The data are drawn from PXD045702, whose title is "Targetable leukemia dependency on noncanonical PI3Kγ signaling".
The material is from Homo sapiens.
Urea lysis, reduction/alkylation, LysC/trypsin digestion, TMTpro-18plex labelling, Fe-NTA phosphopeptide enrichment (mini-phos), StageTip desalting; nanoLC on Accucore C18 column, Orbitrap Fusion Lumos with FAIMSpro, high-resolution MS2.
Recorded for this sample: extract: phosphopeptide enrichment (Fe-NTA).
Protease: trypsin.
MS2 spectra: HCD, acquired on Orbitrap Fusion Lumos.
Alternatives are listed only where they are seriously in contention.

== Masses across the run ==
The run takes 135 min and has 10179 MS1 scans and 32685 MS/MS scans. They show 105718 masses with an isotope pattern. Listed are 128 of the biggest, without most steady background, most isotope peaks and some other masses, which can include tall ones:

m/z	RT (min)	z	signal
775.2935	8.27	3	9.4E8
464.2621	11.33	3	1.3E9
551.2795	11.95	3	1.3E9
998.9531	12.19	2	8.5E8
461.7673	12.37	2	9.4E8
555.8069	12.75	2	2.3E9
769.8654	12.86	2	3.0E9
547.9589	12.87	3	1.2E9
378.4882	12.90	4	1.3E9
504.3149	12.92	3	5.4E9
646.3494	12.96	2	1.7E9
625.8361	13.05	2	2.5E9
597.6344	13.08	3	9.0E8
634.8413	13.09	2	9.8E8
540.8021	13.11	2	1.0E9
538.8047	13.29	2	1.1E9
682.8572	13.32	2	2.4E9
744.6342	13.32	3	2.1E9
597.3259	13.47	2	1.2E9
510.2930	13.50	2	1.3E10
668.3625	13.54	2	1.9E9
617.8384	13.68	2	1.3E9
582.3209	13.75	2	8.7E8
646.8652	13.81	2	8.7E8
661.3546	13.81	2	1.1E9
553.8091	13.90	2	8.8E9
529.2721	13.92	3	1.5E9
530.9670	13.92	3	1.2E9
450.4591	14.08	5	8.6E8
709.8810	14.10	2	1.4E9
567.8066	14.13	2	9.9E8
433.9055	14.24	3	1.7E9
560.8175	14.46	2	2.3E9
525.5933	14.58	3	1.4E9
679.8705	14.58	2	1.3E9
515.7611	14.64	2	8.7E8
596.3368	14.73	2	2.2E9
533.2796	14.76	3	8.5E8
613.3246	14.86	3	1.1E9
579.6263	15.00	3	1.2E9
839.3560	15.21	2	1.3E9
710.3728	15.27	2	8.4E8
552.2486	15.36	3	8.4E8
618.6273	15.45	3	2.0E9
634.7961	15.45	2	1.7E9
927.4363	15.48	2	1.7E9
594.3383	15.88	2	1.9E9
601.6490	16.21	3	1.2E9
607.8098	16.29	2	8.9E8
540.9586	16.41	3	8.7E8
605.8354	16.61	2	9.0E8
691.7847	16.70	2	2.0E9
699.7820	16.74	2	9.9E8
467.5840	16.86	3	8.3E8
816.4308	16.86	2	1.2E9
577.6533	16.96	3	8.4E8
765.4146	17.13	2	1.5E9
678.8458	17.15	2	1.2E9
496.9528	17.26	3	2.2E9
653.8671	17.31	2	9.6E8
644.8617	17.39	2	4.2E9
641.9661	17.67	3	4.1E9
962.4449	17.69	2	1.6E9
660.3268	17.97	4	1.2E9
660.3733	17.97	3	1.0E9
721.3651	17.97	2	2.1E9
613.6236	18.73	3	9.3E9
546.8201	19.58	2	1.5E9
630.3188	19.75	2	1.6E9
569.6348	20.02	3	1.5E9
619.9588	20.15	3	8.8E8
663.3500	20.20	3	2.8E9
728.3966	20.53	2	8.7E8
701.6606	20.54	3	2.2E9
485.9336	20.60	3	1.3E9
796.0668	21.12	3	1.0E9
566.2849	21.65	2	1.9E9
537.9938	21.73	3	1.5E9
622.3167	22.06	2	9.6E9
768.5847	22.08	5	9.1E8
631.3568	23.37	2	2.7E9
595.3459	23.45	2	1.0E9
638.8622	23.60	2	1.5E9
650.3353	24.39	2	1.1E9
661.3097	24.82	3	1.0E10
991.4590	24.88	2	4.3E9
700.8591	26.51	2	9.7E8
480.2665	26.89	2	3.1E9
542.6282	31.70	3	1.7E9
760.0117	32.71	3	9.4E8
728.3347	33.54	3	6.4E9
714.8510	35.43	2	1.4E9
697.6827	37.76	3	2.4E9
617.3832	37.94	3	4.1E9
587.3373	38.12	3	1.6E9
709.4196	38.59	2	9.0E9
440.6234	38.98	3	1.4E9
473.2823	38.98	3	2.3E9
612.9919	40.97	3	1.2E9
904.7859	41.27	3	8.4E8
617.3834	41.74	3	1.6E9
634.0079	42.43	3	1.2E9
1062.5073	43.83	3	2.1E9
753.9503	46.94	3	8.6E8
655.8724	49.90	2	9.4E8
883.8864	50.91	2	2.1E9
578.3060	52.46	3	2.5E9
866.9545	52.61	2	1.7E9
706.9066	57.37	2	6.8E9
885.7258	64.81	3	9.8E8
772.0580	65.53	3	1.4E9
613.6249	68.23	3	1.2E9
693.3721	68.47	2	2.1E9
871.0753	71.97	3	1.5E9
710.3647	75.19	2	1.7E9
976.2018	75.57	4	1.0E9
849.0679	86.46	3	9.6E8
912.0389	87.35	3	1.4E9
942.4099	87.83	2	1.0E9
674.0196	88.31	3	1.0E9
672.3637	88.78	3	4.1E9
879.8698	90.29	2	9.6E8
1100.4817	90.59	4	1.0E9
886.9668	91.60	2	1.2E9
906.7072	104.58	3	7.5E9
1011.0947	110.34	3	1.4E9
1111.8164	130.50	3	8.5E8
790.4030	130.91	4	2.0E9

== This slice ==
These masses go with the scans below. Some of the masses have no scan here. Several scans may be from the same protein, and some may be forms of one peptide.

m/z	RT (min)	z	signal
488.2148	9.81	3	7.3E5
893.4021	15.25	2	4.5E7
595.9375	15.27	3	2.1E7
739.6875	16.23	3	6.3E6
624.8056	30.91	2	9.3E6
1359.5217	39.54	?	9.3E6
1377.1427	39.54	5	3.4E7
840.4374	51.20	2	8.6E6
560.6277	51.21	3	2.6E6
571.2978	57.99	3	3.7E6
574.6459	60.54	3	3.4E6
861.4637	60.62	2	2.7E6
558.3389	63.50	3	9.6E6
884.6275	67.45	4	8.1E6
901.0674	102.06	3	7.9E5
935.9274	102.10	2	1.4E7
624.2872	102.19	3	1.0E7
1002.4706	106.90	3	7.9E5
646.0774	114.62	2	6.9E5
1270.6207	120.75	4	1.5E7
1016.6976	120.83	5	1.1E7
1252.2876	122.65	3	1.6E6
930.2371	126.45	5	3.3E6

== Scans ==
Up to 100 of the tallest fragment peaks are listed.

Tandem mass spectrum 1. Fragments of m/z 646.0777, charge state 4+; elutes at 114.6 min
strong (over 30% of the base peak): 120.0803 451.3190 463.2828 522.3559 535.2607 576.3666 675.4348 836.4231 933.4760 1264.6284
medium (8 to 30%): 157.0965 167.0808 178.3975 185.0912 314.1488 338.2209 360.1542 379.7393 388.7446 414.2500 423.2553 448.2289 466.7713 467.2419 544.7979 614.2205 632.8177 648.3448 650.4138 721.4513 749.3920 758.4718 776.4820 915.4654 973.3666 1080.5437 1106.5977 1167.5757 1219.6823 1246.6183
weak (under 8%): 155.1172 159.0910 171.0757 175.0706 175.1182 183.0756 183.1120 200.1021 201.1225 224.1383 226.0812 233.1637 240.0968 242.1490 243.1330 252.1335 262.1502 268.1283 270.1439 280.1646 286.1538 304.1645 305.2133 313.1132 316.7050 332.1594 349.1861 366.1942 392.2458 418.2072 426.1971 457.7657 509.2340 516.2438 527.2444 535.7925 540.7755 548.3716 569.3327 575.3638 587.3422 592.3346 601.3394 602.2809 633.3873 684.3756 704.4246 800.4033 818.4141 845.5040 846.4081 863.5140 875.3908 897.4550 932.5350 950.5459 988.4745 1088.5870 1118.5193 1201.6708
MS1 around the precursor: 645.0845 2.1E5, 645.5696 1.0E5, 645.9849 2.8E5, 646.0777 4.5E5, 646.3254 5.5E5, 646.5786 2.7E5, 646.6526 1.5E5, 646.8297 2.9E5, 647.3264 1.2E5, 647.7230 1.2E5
ID: [TMTpro]-SALVTSSS[Phospho]SLPSFPSTLSWSR (40%) / [TMTpro]-SALVTSSSS[Phospho]LPSFPSTLSWSR (35%) / [TMTpro]-SALVTSS[Phospho]SSLPSFPSTLSWSR (15%) / [TMTpro]-SALVTS[Phospho]SSSLPSFPSTLSWSR (5%)
These differ only in where the modification sits.
From: ARF GTPase-activating protein GIT2 (GIT2, Q14161)
Fragments explained for the leading candidate: 175.12 y1; 262.15 y2; 448.23 y3; 535.26 y4; 648.34 y5; 749.39 y6; 836.42 y7; 933.48 y8; 467.24 y8 2+; 1080.54 y9; 540.78 y9 2+; 1167.58 y10; 1264.63 y11; 632.82 y11 2+; 392.25 b1; 463.28 b2; 576.37 b3; 675.43 b4; 776.48 b5; 863.51 b6; 950.55 b7; 366.19 y6-H2O 2+; 818.41 y7-H2O; 915.47 y8-H2O; 1246.62 y11-H2O; 758.47 b5-H2O; 845.50 b6-H2O; 932.54 b7-H2O; 1106.60 b9-H3PO4; 1219.68 b10-H3PO4; 548.37 a3; 157.10 internal-PS-CO; 167.08 internal-PS-H2O; 175.07 internal-SS; 183.11 internal-VT-H2O; 185.09 internal-PS; 201.12 internal-VT; 314.15 internal-PSF-H2O; 332.16 internal-PSF; 516.24 internal-PSFPS; 120.08 immonium F; 159.09 immonium W; 305.21 cleaved tag

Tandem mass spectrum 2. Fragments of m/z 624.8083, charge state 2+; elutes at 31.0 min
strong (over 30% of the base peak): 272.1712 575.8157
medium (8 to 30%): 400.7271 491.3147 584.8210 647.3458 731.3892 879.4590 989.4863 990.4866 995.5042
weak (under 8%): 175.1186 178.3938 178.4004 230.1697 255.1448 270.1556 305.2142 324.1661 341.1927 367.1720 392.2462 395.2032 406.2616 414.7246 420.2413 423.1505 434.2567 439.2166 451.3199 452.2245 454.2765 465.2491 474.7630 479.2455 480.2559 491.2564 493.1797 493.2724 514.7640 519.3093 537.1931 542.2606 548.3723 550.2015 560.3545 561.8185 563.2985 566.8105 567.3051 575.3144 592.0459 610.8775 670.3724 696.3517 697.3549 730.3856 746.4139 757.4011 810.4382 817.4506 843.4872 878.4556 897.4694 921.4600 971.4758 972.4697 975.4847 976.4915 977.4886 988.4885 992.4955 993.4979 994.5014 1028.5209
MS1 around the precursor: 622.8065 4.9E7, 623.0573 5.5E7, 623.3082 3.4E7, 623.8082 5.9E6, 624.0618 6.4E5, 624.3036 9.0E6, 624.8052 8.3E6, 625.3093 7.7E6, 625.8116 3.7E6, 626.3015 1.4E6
ID: not identified

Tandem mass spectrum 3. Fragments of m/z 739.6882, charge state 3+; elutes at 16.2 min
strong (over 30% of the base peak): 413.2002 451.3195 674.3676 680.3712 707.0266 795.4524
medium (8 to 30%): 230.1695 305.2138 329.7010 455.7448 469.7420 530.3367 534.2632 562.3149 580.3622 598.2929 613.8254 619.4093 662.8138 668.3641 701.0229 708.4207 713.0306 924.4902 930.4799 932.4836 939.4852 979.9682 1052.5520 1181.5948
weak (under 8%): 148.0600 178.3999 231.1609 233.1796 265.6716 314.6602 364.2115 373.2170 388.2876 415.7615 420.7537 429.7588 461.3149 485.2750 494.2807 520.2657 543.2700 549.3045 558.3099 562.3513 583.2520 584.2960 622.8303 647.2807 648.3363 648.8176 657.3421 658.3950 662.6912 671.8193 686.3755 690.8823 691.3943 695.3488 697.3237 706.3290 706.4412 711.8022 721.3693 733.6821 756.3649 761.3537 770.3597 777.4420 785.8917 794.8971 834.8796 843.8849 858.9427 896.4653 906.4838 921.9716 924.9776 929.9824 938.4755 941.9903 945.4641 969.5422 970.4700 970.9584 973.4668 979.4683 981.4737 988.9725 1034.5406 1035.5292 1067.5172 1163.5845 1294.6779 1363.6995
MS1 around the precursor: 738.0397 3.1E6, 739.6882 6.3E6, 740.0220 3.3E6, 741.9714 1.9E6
ID: [TMTpro]-RS[Phospho]QS[Phospho]IEQESQEK[TMTpro] (99%)
From: Pre-mRNA-splicing factor 38B (PRPF38B, Q5VTL8)
Peaks accounted for: 451.32 y1; 580.36 y2; 708.42 y3; 795.45 y4; 924.49 y5; 1052.55 y6; 1181.59 y7; 1294.68 y8; 461.31 b1; 231.16 b1 2+; 314.66 b2 2+; 756.36 b3; 583.25 b6 2+; 647.28 b7 2+; 711.80 b8 2+; 562.35 y2-H2O; 691.39 y3-NH3; 777.44 y4-H2O; 906.48 y5-H2O; 1034.54 y6-H2O; 1035.53 y6-NH3; 1163.58 y7-H2O; 1363.70 y9-H3PO4; 530.34 b2-H3PO4; 265.67 b2-H3PO4 2+; 658.40 b3-H3PO4; 329.70 b3-H3PO4 2+; 413.20 b4-H3PO4 2+; 938.48 b5-H3PO4; 469.74 b5-H3PO4 2+; 1067.52 b6-H3PO4; 534.26 b6-H3PO4 2+; 598.29 b7-H3PO4 2+; 662.81 b8-H3PO4 2+; 706.33 b9-H3PO4 2+; 770.36 b10-H3PO4 2+; 834.88 b11-H3PO4 2+; 707.03 p-H3PO4 3+; 733.68 p-H2O 3+; 305.21 cleaved tag

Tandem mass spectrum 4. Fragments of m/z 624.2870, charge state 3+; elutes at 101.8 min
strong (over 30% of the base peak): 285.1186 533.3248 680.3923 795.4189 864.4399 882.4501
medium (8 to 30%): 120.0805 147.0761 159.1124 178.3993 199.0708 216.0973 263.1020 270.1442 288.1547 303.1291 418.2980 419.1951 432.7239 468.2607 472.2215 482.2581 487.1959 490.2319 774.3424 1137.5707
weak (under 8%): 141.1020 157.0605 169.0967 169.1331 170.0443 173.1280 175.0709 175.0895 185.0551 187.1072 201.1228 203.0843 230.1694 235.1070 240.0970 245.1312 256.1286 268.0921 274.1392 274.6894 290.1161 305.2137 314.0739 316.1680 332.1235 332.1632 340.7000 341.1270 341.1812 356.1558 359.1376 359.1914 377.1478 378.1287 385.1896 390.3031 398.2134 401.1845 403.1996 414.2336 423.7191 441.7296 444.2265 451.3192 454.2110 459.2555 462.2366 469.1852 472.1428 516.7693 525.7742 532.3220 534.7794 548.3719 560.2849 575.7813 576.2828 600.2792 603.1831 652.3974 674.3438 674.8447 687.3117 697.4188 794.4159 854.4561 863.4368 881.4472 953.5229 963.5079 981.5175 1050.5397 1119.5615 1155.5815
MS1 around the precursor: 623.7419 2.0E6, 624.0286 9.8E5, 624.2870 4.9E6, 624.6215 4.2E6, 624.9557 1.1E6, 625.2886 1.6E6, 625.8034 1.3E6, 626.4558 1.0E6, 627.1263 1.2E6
ID: [TMTpro]-IDFDSVSSIMASS[Phospho]Q (95%)
From: Eukaryotic translation initiation factor 3 subunit K (EIF3K, Q9UBQ5)
Peaks accounted for: 147.08 y1; 314.07 y2; 472.14 y4; 603.18 y5; 418.30 b1; 533.32 b2; 680.39 b3; 795.42 b4; 882.45 b5; 981.52 b6; 1155.58 b8; 216.10 y2-H3PO4; 303.13 y3-H3PO4; 864.44 b5-H2O; 963.51 b6-H2O; 1050.54 b7-H2O; 1137.57 b8-H2O; 390.30 a1; 652.40 a3; 854.46 a5; 953.52 a6; 157.06 internal-SS-H2O; 159.11 internal-SV-CO; 169.10 internal-SV-H2O; 173.13 internal-SI-CO; 175.07 internal-SS; 175.09 internal-MA-CO; 187.11 internal-SV; 201.12 internal-SI; 203.08 internal-MA; 235.11 internal-DF-CO; 245.13 internal-IM; 256.13 internal-SVS-H2O; 263.10 internal-DF; 270.14 internal-SSI-H2O; 274.14 internal-SVS; 288.15 internal-SSI; 290.12 internal-MAS; 316.17 internal-IMA; 332.16 internal-SIM; 378.13 internal-DFD; 403.20 internal-SIMA; 419.20 internal-SSIM; 120.08 immonium F; 305.21 cleaved tag

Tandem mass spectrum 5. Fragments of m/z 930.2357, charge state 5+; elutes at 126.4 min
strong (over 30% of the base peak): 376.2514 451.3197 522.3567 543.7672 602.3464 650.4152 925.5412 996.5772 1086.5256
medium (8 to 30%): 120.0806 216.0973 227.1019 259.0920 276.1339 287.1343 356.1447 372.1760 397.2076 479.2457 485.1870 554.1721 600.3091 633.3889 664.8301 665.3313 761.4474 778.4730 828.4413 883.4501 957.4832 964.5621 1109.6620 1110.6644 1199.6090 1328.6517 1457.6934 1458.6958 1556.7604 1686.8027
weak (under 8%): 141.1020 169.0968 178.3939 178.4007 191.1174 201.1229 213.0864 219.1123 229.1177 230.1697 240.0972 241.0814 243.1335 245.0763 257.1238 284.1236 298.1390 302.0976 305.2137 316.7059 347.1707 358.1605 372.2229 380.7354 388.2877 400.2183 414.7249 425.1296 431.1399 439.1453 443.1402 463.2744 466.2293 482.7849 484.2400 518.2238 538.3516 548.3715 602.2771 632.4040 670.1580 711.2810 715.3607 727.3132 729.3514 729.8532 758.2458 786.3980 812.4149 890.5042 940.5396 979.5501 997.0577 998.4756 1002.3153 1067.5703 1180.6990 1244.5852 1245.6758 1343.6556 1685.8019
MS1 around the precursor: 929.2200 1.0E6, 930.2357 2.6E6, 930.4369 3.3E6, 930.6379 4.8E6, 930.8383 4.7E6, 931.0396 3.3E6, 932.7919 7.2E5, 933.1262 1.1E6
ID: [TMTpro]-APEPEEEIEEVEES[Phospho]EDEGEDPALDSLSQAIAFQQAK[TMTpro] (35%) / [TMTpro]-APEPEEEIEEVEESEDEGEDPALDS[Phospho]LSQAIAFQQAK[TMTpro] (30%) / [TMTpro]-APEPEEEIEEVEESEDEGEDPALDSLS[Phospho]QAIAFQQAK[TMTpro] (30%)
These differ only in where the modification sits.
From: Zinc finger CCHC-type and RNA-binding motif-containing protein 1 (ZCRB1, Q8TBF4)
Fragments explained for the leading candidate: 451.32 y1; 522.36 y2; 650.42 y3; 778.47 y4; 925.54 y5; 463.27 y5 2+; 996.58 y6; 1109.66 y7; 1180.70 y8; 376.25 b1; 602.35 b3; 828.44 b5; 957.48 b6; 1086.53 b7; 1199.61 b8; 1328.65 b9; 1457.69 b10; 1556.76 b11; 1685.80 b12; 632.40 y3-H2O; 633.39 y3-NH3; 761.45 y4-NH3; 979.55 y6-NH3; 141.10 internal-PA-CO; 169.10 internal-PA; 191.12 internal-AF-CO; 201.12 internal-SL; 213.09 internal-DP; 216.10 internal-SQ; 219.11 internal-AF; 227.10 internal-PE; 229.12 internal-EV; 241.08 internal-EE-H2O; 243.13 internal-EI; 245.08 internal-ED; 257.12 internal-QQ; 259.09 internal-EE; 276.13 internal-FQ; 284.12 internal-DPA; 287.13 internal-SQA; 302.10 internal-DEG; 347.17 internal-AFQ; 356.14 internal-EPE; 358.16 internal-EEV; 372.18 internal-EEI; 397.21 internal-DPAL; 400.22 internal-LSQA; 431.14 internal-EDEG; 484.24 internal-PALDS; 485.19 internal-EPEE; 711.28 internal-PEPEEE; 727.31 internal-PEEEIE; 120.08 immonium F; 305.21 cleaved tag; 1110.66 y7 iso1; 1458.70 b10 iso1; 1686.80 b12 iso1

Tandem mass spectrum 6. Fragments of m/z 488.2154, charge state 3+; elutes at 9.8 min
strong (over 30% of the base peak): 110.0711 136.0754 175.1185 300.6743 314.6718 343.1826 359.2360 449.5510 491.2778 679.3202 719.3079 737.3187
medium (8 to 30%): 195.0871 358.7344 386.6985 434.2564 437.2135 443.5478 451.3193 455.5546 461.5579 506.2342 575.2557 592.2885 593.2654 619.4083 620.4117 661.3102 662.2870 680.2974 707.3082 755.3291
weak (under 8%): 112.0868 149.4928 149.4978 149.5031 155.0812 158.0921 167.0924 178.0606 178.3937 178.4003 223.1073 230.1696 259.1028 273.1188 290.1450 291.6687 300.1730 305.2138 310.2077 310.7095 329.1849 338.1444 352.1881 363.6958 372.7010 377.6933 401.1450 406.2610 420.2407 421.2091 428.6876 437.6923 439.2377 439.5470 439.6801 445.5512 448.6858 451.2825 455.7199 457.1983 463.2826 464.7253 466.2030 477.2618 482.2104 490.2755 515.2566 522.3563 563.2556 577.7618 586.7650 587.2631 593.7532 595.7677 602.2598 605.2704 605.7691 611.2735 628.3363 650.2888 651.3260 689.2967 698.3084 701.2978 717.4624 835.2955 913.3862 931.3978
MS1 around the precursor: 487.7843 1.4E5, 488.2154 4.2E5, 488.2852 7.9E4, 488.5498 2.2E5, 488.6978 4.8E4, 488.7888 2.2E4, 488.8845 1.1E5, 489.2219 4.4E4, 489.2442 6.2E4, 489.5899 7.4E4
ID: [TMTpro]-EGHGSS[Phospho]SFDR (35%) / [TMTpro]-EGHGSSS[Phospho]FDR (35%) / [TMTpro]-EGHGS[Phospho]SSFDR (25%)
These differ only in where the modification sits.
From: Pre-mRNA-splicing factor 38B (PRPF38B, Q5VTL8)
Fragments explained for the leading candidate: 175.12 y1; 290.15 y2; 437.21 y3; 835.30 y7; 434.26 b1; 491.28 b2; 628.34 b3; 314.67 b3 2+; 343.18 b4 2+; 386.70 b5 2+; 158.09 y1-NH3; 273.12 y2-NH3; 506.23 y4-H2O; 593.27 y5-H3PO4; 680.30 y6-H3PO4; 737.32 y7-H3PO4; 437.69 y8-H3PO4 2+; 931.40 y9-H3PO4; 466.20 y9-H3PO4 2+; 377.69 b5-H2O 2+; 421.21 b6-H3PO4 2+; 464.73 b7-H3PO4 2+; 595.77 b9-H3PO4 2+; 406.26 a1; 463.28 a2; 455.55 p-H3PO4 3+; 482.21 p-H2O 3+; 167.09 internal-GH-CO; 195.09 internal-GH; 110.07 immonium H; 112.09 immonium R-NH3; 305.21 cleaved tag

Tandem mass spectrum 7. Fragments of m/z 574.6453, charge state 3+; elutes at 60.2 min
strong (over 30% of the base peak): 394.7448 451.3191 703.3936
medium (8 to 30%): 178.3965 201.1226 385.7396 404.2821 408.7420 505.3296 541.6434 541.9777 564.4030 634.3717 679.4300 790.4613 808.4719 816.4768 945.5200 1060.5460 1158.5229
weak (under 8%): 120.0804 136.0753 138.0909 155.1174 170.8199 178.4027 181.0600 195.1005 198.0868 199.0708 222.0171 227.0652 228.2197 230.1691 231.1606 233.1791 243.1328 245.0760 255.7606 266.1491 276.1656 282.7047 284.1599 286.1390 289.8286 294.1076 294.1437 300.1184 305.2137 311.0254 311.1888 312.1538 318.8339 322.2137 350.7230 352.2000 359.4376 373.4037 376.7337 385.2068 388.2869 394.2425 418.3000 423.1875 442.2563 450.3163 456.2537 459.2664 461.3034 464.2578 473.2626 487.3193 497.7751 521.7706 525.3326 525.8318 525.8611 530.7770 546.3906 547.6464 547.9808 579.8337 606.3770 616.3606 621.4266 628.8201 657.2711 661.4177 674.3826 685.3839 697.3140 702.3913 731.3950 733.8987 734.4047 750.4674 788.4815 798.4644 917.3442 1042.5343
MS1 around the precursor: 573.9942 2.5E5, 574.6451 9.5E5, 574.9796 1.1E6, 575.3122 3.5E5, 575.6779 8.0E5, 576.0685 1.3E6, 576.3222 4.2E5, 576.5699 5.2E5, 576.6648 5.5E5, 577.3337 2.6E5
ID: [TMTpro]-VTES[Phospho]IEDIK[TMTpro] (99%)
From: Zinc finger MYM-type protein 4 (ZMYM4, Q5VZL5)
Peaks accounted for: 451.32 y1; 564.40 y2; 282.70 y2 2+; 679.43 y3; 808.47 y4; 404.28 b1; 505.33 b2; 634.37 b3; 1158.52 b7; 546.39 y2-H2O; 661.42 y3-H2O; 790.46 y4-H2O; 487.32 b2-H2O; 616.36 b3-H2O; 703.39 b4-H3PO4; 816.48 b5-H3PO4; 945.52 b6-H3PO4; 1060.55 b7-H3PO4; 606.38 a3; 227.07 internal-ED-H2O; 243.13 internal-IE; 245.08 internal-ED; 305.21 cleaved tag

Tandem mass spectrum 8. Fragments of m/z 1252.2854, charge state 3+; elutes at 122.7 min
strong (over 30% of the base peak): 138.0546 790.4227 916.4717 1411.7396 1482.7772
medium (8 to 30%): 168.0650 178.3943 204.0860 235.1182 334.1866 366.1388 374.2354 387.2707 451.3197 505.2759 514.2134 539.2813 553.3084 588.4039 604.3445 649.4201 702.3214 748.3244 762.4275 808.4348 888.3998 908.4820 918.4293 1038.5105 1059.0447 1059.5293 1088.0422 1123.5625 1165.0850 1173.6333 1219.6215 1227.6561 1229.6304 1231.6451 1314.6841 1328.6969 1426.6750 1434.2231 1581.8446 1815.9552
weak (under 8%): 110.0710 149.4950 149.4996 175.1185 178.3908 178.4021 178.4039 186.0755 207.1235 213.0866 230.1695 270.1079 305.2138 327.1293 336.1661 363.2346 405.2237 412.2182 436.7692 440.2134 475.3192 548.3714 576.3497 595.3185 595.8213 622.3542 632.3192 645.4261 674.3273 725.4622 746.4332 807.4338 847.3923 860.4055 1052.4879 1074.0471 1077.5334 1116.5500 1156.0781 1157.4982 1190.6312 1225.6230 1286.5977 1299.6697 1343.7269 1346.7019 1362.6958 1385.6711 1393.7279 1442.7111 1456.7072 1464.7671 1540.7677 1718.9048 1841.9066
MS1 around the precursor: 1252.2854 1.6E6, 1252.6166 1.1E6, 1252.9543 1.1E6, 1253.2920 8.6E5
ID: [TMTpro]-S[Phospho]MVWPGDGLVPDTAEPHVAPSPTLPSTEDVIR (99%)
From: ARF GTPase-activating protein GIT2 (GIT2, Q14161)
Peaks accounted for: 175.12 y1; 387.27 y3; 916.47 y8; 1227.66 y11; 1314.68 y12; 1411.74 y13; 1482.78 y14; 1581.84 y15; 1718.90 y16; 1815.96 y17; 908.48 y17 2+; 1059.04 y20 2+; 1116.55 y21 2+; 1165.09 y22 2+; 1299.67 y25 2+; 1434.22 y28 2+; 702.32 b3; 888.40 b4; 1157.50 b7; 1426.68 b10; 1393.73 y13-H2O; 1464.77 y14-H2O; 1156.08 y22-H2O 2+; 505.28 b2-H3PO4; 604.34 b3-H3PO4; 790.42 b4-H3PO4; 1059.53 b7-H3PO4; 1229.63 b9-H3PO4; 1328.70 b10-H3PO4; 1540.77 b12-H3PO4; 1841.91 b15-H3PO4; 1038.51 b17-H3PO4 2+; 1088.04 b18-H3PO4 2+; 1123.56 b19-H3PO4 2+; 674.33 a3; 860.41 a4; 1219.62 p-H3PO4 3+; 207.12 internal-PH-CO; 213.09 internal-PD; 235.12 internal-PH; 270.11 internal-PGD; 327.13 internal-PGDG; 334.19 internal-PHV; 405.22 internal-PHVA; 440.21 internal-PGDGL; 514.21 internal-PDTAE; 539.28 internal-PGDGLV; 110.07 immonium H; 305.21 cleaved tag

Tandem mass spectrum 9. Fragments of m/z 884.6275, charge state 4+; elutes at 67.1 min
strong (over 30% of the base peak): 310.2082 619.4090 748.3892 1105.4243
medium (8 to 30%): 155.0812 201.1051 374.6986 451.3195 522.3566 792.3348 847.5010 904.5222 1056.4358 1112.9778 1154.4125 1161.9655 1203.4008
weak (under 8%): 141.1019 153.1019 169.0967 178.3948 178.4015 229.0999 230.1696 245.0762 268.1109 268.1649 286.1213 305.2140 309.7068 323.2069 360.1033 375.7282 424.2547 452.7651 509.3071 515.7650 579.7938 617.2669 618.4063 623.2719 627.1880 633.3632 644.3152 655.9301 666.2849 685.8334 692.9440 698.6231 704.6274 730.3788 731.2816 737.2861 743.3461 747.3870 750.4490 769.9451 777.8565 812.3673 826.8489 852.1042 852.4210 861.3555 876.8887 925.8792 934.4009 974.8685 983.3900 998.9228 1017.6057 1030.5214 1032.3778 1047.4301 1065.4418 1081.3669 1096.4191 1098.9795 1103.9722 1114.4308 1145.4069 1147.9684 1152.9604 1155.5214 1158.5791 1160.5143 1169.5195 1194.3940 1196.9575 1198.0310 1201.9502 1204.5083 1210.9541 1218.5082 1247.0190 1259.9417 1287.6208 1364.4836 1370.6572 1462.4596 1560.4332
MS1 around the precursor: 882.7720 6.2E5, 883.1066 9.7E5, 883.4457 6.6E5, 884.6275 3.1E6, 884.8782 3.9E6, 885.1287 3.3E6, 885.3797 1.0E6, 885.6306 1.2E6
ID: [TMTpro]-GRDDPGQQET[Phospho]DS[Phospho]S[Phospho]EDEDIIGPMPAK[TMTpro] (99%)
From: GPALPP motifs-containing protein 1 (GPALPP1, Q8IXQ4)
Peaks accounted for: 451.32 y1; 522.36 y2; 619.41 y3; 310.21 y3 2+; 750.45 y4; 375.73 y4 2+; 847.50 y5; 424.25 y5 2+; 904.52 y6; 452.77 y6 2+; 1017.61 y7; 509.31 y7 2+; 633.36 b3; 748.39 b4; 374.70 b4 2+; 1030.52 b7; 515.77 b7 2+; 1158.58 b8; 579.79 b8 2+; 1287.62 b9; 644.32 b9 2+; 792.33 b11 2+; 1081.37 b15 2+; 1203.40 b17 2+; 1259.94 b18 2+; 1204.51 y18-H3PO4 2+; 730.38 b4-H2O; 1370.66 b10-H3PO4; 685.83 b10-H3PO4 2+; 743.35 b11-H3PO4 2+; 826.85 b12-H3PO4 2+; 974.87 b14-H3PO4 2+; 1032.38 b15-H3PO4 2+; 1154.41 b17-H3PO4 2+; 1194.39 b17-H2O 2+; 1210.95 b18-H3PO4 2+; 141.10 internal-PA-CO; 155.08 internal-PG; 169.10 internal-PA; 201.11 internal-PM-CO; 229.10 internal-PM; 245.08 internal-ED; 268.16 internal-IGP; 286.12 internal-GPM; 360.10 internal-DED; 305.21 cleaved tag

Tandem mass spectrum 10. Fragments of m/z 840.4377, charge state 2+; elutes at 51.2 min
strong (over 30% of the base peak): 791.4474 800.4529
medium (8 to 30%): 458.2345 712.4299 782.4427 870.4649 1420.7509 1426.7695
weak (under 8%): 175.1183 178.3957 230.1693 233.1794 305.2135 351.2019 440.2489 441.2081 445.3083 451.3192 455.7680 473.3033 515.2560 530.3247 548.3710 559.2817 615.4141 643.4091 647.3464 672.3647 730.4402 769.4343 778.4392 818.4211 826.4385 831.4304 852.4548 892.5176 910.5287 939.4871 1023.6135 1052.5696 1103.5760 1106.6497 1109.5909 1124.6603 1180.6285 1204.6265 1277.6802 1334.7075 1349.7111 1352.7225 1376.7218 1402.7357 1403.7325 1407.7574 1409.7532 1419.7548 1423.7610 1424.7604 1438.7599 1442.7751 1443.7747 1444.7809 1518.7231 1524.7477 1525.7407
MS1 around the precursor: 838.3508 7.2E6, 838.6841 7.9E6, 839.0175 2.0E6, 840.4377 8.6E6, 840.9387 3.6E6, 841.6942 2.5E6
ID: [TMTpro]-PAGLS[Phospho]PTLTPGER (99%)
From: Transcription cofactor vestigial-like protein 4 (VGLL4, Q14135)
Peaks accounted for: 175.12 y1; 458.23 y4; 559.28 y5; 672.36 y6; 870.46 y8; 473.30 b2; 530.32 b3; 643.41 b4; 1376.72 b11; 441.21 y4-NH3; 852.45 y8-H2O; 939.49 y9-H3PO4; 1052.57 y10-H3PO4; 1109.59 y11-H3PO4; 1180.63 y12-H3PO4; 712.43 b5-H3PO4; 910.53 b7-H3PO4; 1023.61 b8-H3PO4; 1103.58 b8-H2O; 1124.66 b9-H3PO4; 1204.63 b9-H2O; 445.31 a2; 615.41 a4; 791.45 p-H3PO4 2+; 831.43 p-H2O 2+; 305.21 cleaved tag

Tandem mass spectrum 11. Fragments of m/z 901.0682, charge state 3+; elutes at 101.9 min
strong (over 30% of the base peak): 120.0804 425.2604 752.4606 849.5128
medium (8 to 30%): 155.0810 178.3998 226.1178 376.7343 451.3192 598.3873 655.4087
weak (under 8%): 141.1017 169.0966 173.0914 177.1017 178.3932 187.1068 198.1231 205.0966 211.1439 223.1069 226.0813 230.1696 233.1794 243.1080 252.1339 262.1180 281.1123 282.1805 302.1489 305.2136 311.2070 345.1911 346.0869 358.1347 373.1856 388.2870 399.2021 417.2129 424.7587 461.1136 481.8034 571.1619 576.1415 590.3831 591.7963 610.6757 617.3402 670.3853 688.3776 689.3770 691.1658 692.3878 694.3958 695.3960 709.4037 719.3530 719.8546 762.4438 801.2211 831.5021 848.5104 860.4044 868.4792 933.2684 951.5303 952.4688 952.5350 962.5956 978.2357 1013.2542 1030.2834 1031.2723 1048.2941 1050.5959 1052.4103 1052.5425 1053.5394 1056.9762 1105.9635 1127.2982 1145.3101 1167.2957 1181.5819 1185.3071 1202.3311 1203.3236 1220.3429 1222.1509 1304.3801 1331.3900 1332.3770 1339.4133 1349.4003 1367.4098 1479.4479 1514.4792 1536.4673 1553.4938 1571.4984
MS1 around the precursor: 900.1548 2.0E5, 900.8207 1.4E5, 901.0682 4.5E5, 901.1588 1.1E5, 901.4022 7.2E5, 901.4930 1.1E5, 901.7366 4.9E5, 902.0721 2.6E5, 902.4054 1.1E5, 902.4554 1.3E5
ID: NQDDDDDDDDGFFGPALPPGFK[TMTpro] (99%)
From: GPALPP motifs-containing protein 1 (GPALPP1, Q8IXQ4)
Peaks accounted for: 451.32 y1; 598.39 y2; 655.41 y3; 752.46 y4; 376.73 y4 2+; 849.51 y5; 425.26 y5 2+; 962.60 y6; 481.80 y6 2+; 243.11 b2; 358.13 b3; 933.27 b8; 1048.29 b9; 1220.34 b11; 1367.41 b12; 1514.48 b13; 1571.50 b14; 226.08 b2-NH3; 571.16 b5-NH3; 801.22 b7-NH3; 1030.28 b9-H2O; 1031.27 b9-NH3; 1145.31 b10-H2O; 1202.33 b11-H2O; 1203.32 b11-NH3; 1349.40 b12-H2O; 1553.49 b14-H2O; 1339.41 a12; 141.10 internal-PA-CO; 155.08 internal-GP; 169.10 internal-PA; 177.10 internal-GF-CO; 205.10 internal-GF; 211.14 internal-LP; 226.12 internal-GPA; 252.13 internal-PPG; 282.18 internal-PAL; 302.15 internal-FGP; 346.09 internal-DDD; 373.19 internal-FGPA; 399.20 internal-PPGF; 461.11 internal-DDDD; 120.08 immonium F; 305.21 cleaved tag

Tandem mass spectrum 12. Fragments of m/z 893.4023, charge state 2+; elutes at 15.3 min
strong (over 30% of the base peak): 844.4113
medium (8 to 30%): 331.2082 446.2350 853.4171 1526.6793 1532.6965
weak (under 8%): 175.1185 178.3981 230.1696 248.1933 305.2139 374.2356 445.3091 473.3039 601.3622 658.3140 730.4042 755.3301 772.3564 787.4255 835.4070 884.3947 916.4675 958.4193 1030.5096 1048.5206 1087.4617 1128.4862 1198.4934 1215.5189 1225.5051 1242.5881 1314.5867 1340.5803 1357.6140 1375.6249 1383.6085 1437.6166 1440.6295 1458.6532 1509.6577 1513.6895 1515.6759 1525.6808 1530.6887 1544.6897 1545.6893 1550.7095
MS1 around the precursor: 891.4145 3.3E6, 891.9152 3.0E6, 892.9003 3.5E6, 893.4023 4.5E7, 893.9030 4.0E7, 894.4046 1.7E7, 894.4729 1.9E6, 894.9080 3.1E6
ID: [TMTpro]-S[Phospho]VQEGENPDDGVR (99%)
From: RNA-binding protein 34 (RBM34, P42696)
Peaks accounted for: 175.12 y1; 331.21 y3; 446.24 y4; 658.31 y6; 772.36 y7; 958.42 y9; 1087.46 y10; 1215.52 y11; 1314.59 y12; 1128.49 b7; 755.33 y7-NH3; 1198.49 y11-NH3; 473.30 b2-H3PO4; 601.36 b3-H3PO4; 730.40 b4-H3PO4; 787.43 b5-H3PO4; 916.47 b6-H3PO4; 1030.51 b7-H3PO4; 1242.59 b9-H3PO4; 1357.61 b10-H3PO4; 844.41 p-H3PO4 2+; 884.39 p-H2O 2+; 305.21 cleaved tag

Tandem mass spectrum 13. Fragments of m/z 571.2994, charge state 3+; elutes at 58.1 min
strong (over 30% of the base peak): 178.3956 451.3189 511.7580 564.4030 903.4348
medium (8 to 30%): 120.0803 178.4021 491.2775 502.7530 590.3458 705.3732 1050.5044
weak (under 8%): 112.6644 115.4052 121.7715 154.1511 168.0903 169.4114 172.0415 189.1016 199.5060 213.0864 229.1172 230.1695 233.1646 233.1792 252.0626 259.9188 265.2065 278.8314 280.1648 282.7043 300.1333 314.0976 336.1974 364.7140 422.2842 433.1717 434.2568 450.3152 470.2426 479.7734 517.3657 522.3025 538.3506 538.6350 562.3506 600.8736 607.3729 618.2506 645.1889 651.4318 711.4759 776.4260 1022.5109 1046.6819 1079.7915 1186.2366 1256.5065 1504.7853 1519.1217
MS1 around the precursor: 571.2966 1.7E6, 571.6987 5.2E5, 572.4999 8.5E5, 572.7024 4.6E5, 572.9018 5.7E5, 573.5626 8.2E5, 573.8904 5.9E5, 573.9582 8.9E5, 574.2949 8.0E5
ID: [TMTpro]-EGVDES[Phospho]FIK[TMTpro] (99%)
From: HEAT repeat-containing protein 1 (HEATR1, Q9H583)
Peaks accounted for: 451.32 y1; 564.40 y2; 282.70 y2 2+; 711.48 y3; 434.26 b1; 491.28 b2; 590.35 b3; 705.37 b4; 903.43 b6-H3PO4; 1050.50 b7-H3PO4; 562.35 a3; 538.64 p-H3PO4 3+; 120.08 immonium F

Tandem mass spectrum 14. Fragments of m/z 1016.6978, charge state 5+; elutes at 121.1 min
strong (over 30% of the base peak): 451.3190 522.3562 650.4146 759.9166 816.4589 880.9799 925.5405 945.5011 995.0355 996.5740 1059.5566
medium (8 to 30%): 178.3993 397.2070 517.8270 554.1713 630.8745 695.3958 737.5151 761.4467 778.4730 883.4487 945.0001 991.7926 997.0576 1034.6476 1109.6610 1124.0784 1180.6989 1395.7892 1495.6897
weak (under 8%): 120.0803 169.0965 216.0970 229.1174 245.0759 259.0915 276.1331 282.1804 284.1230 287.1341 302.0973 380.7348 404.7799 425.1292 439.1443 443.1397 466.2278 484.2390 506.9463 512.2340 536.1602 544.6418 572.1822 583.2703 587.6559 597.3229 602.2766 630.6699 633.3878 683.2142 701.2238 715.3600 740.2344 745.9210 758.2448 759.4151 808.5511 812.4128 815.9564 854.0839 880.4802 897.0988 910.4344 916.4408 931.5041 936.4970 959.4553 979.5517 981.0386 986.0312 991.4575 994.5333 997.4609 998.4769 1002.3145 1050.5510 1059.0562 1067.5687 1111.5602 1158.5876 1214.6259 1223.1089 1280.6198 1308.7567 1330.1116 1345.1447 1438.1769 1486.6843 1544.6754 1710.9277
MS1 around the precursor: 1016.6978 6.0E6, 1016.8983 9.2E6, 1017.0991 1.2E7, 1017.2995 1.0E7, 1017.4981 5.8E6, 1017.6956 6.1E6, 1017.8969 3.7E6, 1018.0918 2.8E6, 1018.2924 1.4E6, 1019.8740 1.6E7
ID: [TMTpro]-K[TMTpro]APEPEEEIEEVEES[Phospho]EDEGEDPALDSLSQAIAFQQAK[TMTpro] (99%)
From: Zinc finger CCHC-type and RNA-binding motif-containing protein 1 (ZCRB1, Q8TBF4)
Peaks accounted for: 451.32 y1; 522.36 y2; 650.41 y3; 778.47 y4; 925.54 y5; 996.57 y6; 1109.66 y7; 1180.70 y8; 1308.76 y9; 1395.79 y10; 1710.93 y13; 737.52 b1; 808.55 b2; 404.78 b2 2+; 1034.65 b4; 517.83 b4 2+; 630.87 b6 2+; 695.40 b7 2+; 759.92 b8 2+; 816.46 b9 2+; 880.98 b10 2+; 945.50 b11 2+; 995.04 b12 2+; 1059.56 b13 2+; 1124.08 b14 2+; 1544.68 b21 2+; 633.39 y3-NH3; 761.45 y4-NH3; 979.55 y6-NH3; 936.50 b11-H2O 2+; 986.03 b12-H2O 2+; 1050.55 b13-H2O 2+; 1158.59 b15-H3PO4 2+; 1223.11 b16-H3PO4 2+; 1280.62 b17-H3PO4 2+; 1345.14 b18-H3PO4 2+; 1438.18 b20-H3PO4 2+; 1495.69 b21-H3PO4 2+; 169.10 internal-AP; 216.10 internal-SQ; 229.12 internal-EV; 245.08 internal-ED; 259.09 internal-EE; 276.13 internal-FQ; 282.18 internal-PAL; 284.12 internal-DPA; 287.13 internal-SQA; 302.10 internal-DEG; 397.21 internal-DPAL; 484.24 internal-PALDS; 597.32 internal-PALDSL; 120.08 immonium F

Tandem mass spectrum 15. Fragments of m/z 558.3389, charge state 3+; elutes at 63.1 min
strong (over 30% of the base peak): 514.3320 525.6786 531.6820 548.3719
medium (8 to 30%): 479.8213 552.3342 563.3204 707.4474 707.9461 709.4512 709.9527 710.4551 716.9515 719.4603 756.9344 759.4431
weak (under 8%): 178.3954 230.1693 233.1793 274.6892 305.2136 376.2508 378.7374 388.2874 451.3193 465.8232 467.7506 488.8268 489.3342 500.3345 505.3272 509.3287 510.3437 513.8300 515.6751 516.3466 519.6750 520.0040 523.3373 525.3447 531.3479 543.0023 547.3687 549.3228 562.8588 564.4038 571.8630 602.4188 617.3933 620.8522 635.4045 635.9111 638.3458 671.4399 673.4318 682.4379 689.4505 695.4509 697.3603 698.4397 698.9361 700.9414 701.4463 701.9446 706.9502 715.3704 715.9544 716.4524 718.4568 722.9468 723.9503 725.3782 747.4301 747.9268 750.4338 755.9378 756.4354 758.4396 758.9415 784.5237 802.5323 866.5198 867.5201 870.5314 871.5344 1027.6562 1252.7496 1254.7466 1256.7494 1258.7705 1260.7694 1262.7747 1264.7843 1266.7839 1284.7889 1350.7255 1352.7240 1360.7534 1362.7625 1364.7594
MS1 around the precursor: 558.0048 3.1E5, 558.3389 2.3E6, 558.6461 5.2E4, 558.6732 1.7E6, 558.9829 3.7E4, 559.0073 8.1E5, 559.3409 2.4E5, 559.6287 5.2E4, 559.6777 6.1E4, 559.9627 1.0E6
ID: [TMTpro]-ALLSLRS[Phospho]PK[TMTpro] (99%)
From: Melanoma-associated antigen D2 (MAGED2, Q9UNF1)
Peaks accounted for: 451.32 y1; 548.37 y2; 274.69 y2 2+; 715.37 y3; 376.25 b1; 489.33 b2; 602.42 b3; 689.45 b4; 802.53 b5; 479.82 b6 2+; 563.32 b7 2+; 531.35 y2-NH3; 617.39 y3-H3PO4; 697.36 y3-H2O; 671.44 b4-H2O; 784.52 b5-H2O; 1027.66 b7-H3PO4; 514.33 b7-H3PO4 2+; 562.86 b8-H3PO4 2+; 525.68 p-H3PO4 3+; 552.33 p-H2O 3+; 305.21 cleaved tag

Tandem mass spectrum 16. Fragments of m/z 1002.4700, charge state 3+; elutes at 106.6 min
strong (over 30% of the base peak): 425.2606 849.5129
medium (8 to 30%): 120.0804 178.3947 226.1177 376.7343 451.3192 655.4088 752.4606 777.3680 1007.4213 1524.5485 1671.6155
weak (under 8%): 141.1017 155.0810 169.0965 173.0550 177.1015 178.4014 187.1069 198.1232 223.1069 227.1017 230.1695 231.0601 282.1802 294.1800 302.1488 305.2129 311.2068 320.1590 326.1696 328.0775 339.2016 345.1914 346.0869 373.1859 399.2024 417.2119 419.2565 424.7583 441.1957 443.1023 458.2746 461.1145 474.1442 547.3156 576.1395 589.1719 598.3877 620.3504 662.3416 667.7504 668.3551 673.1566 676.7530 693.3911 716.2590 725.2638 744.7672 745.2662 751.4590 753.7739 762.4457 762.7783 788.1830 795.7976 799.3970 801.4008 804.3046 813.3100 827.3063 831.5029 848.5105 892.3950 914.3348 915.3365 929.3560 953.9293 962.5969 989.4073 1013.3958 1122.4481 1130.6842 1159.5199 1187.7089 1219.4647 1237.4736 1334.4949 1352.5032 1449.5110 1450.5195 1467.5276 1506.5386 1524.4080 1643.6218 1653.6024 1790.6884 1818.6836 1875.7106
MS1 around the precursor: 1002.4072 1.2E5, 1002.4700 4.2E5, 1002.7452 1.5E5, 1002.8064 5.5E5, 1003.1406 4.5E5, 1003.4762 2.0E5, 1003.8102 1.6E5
Compared with scan 11, this peptide measures about 304.21 Da heavier. The peaks in common include scan 11's y1, y2, y3, y4, y4 2+, y5, y5 2+ and y6. Shifted by that mass: scan 11's b2 to 547.32, b3 to 662.34, b8 to 1237.47, b9 to 1352.50, b11 to 1524.55.
ID: [TMTpro]-NQDDDDDDDDGFFGPALPPGFK[TMTpro] (99%)
From: GPALPP motifs-containing protein 1 (GPALPP1, Q8IXQ4)
Peaks accounted for: 451.32 y1; 598.39 y2; 655.41 y3; 752.46 y4; 376.73 y4 2+; 849.51 y5; 425.26 y5 2+; 962.60 y6; 1130.68 y8; 1187.71 y9; 419.26 b1; 547.32 b2; 662.34 b3; 777.37 b4; 892.40 b5; 1007.42 b6; 1122.45 b7; 1237.47 b8; 1352.50 b9; 1467.53 b10; 1524.55 b11; 1671.62 b12; 1818.68 b13; 1875.71 b14; 989.41 b6-H2O; 1219.46 b8-H2O; 1334.49 b9-H2O; 1449.51 b10-H2O; 1506.54 b11-H2O; 1653.60 b12-H2O; 1643.62 a12; 1790.69 a13; 141.10 internal-PA-CO; 155.08 internal-GP; 169.10 internal-PA; 173.06 internal-DG; 226.12 internal-GPA; 231.06 internal-DD; 282.18 internal-PAL; 302.15 internal-FGP; 339.20 internal-GPAL; 346.09 internal-DDD; 373.19 internal-FGPA; 399.20 internal-PPGF; 461.11 internal-DDDD; 474.14 internal-QDDD; 120.08 immonium F; 305.21 cleaved tag; 1450.52 b10-H2O iso1

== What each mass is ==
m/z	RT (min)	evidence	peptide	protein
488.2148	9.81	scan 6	[TMTpro]-EGHGSS[Phospho]SFDR (site uncertain)	PRPF38B
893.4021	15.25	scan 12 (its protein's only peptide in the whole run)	[TMTpro]-S[Phospho]VQEGENPDDGVR	RBM34 (rests on one peptide)
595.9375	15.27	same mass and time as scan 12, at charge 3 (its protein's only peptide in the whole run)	[TMTpro]-S[Phospho]VQEGENPDDGVR	RBM34 (rests on one peptide)
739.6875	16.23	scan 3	[TMTpro]-RS[Phospho]QS[Phospho]IEQESQEK[TMTpro]	PRPF38B
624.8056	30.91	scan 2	unknown	-
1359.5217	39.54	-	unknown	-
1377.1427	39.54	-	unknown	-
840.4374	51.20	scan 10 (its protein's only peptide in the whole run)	[TMTpro]-PAGLS[Phospho]PTLTPGER	VGLL4 (rests on one peptide)
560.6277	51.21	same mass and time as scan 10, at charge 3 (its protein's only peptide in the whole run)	[TMTpro]-PAGLS[Phospho]PTLTPGER	VGLL4 (rests on one peptide)
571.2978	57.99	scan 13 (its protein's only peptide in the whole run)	[TMTpro]-EGVDES[Phospho]FIK[TMTpro]	HEATR1 (rests on one peptide)
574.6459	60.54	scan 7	[TMTpro]-VTES[Phospho]IEDIK[TMTpro]	ZMYM4
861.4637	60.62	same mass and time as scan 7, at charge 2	[TMTpro]-VTES[Phospho]IEDIK[TMTpro]	ZMYM4
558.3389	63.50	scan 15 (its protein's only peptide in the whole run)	[TMTpro]-ALLSLRS[Phospho]PK[TMTpro]	MAGED2 (rests on one peptide)
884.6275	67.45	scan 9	[TMTpro]-GRDDPGQQET[Phospho]DS[Phospho]S[Phospho]EDEDIIGPMPAK[TMTpro]	GPALPP1
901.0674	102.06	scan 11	NQDDDDDDDDGFFGPALPPGFK[TMTpro]	GPALPP1
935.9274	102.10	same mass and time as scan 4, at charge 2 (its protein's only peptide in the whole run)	[TMTpro]-IDFDSVSSIMASS[Phospho]Q	EIF3K (rests on one peptide)
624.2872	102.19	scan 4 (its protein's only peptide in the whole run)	[TMTpro]-IDFDSVSSIMASS[Phospho]Q	EIF3K (rests on one peptide)
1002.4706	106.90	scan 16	[TMTpro]-NQDDDDDDDDGFFGPALPPGFK[TMTpro]	GPALPP1
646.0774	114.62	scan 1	[TMTpro]-SALVTSSS[Phospho]SLPSFPSTLSWSR (site uncertain)	GIT2
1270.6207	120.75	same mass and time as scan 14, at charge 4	[TMTpro]-K[TMTpro]APEPEEEIEEVEES[Phospho]EDEGEDPALDSLSQAIAFQQAK[TMTpro]	ZCRB1
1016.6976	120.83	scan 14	[TMTpro]-K[TMTpro]APEPEEEIEEVEES[Phospho]EDEGEDPALDSLSQAIAFQQAK[TMTpro]	ZCRB1
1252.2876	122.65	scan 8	[TMTpro]-S[Phospho]MVWPGDGLVPDTAEPHVAPSPTLPSTEDVIR	GIT2
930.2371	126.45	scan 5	[TMTpro]-APEPEEEIEEVEES[Phospho]EDEGEDPALDSLSQAIAFQQAK[TMTpro] (site uncertain)	ZCRB1

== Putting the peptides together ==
- Scans 1 and 8: 2 peptides of ARF GTPase-activating protein GIT2 (GIT2, Q14161). These scans cover residues 551-571 and 614-645 of its 759 residues.
- Scans 3 and 6: 2 peptides of Pre-mRNA-splicing factor 38B (PRPF38B, Q5VTL8). These scans cover residues 284-293 and 526-537 of its 546 residues.
- Scans 5 and 14: 2 peptides of Zinc finger CCHC-type and RNA-binding motif-containing protein 1 (ZCRB1, Q8TBF4). These scans cover residues 141-177 of its 217 residues.
- Scans 9, 11 and 16: 2 peptides of GPALPP motifs-containing protein 1 (GPALPP1, Q8IXQ4). These scans cover residues 79-100 and 129-153 of its 340 residues.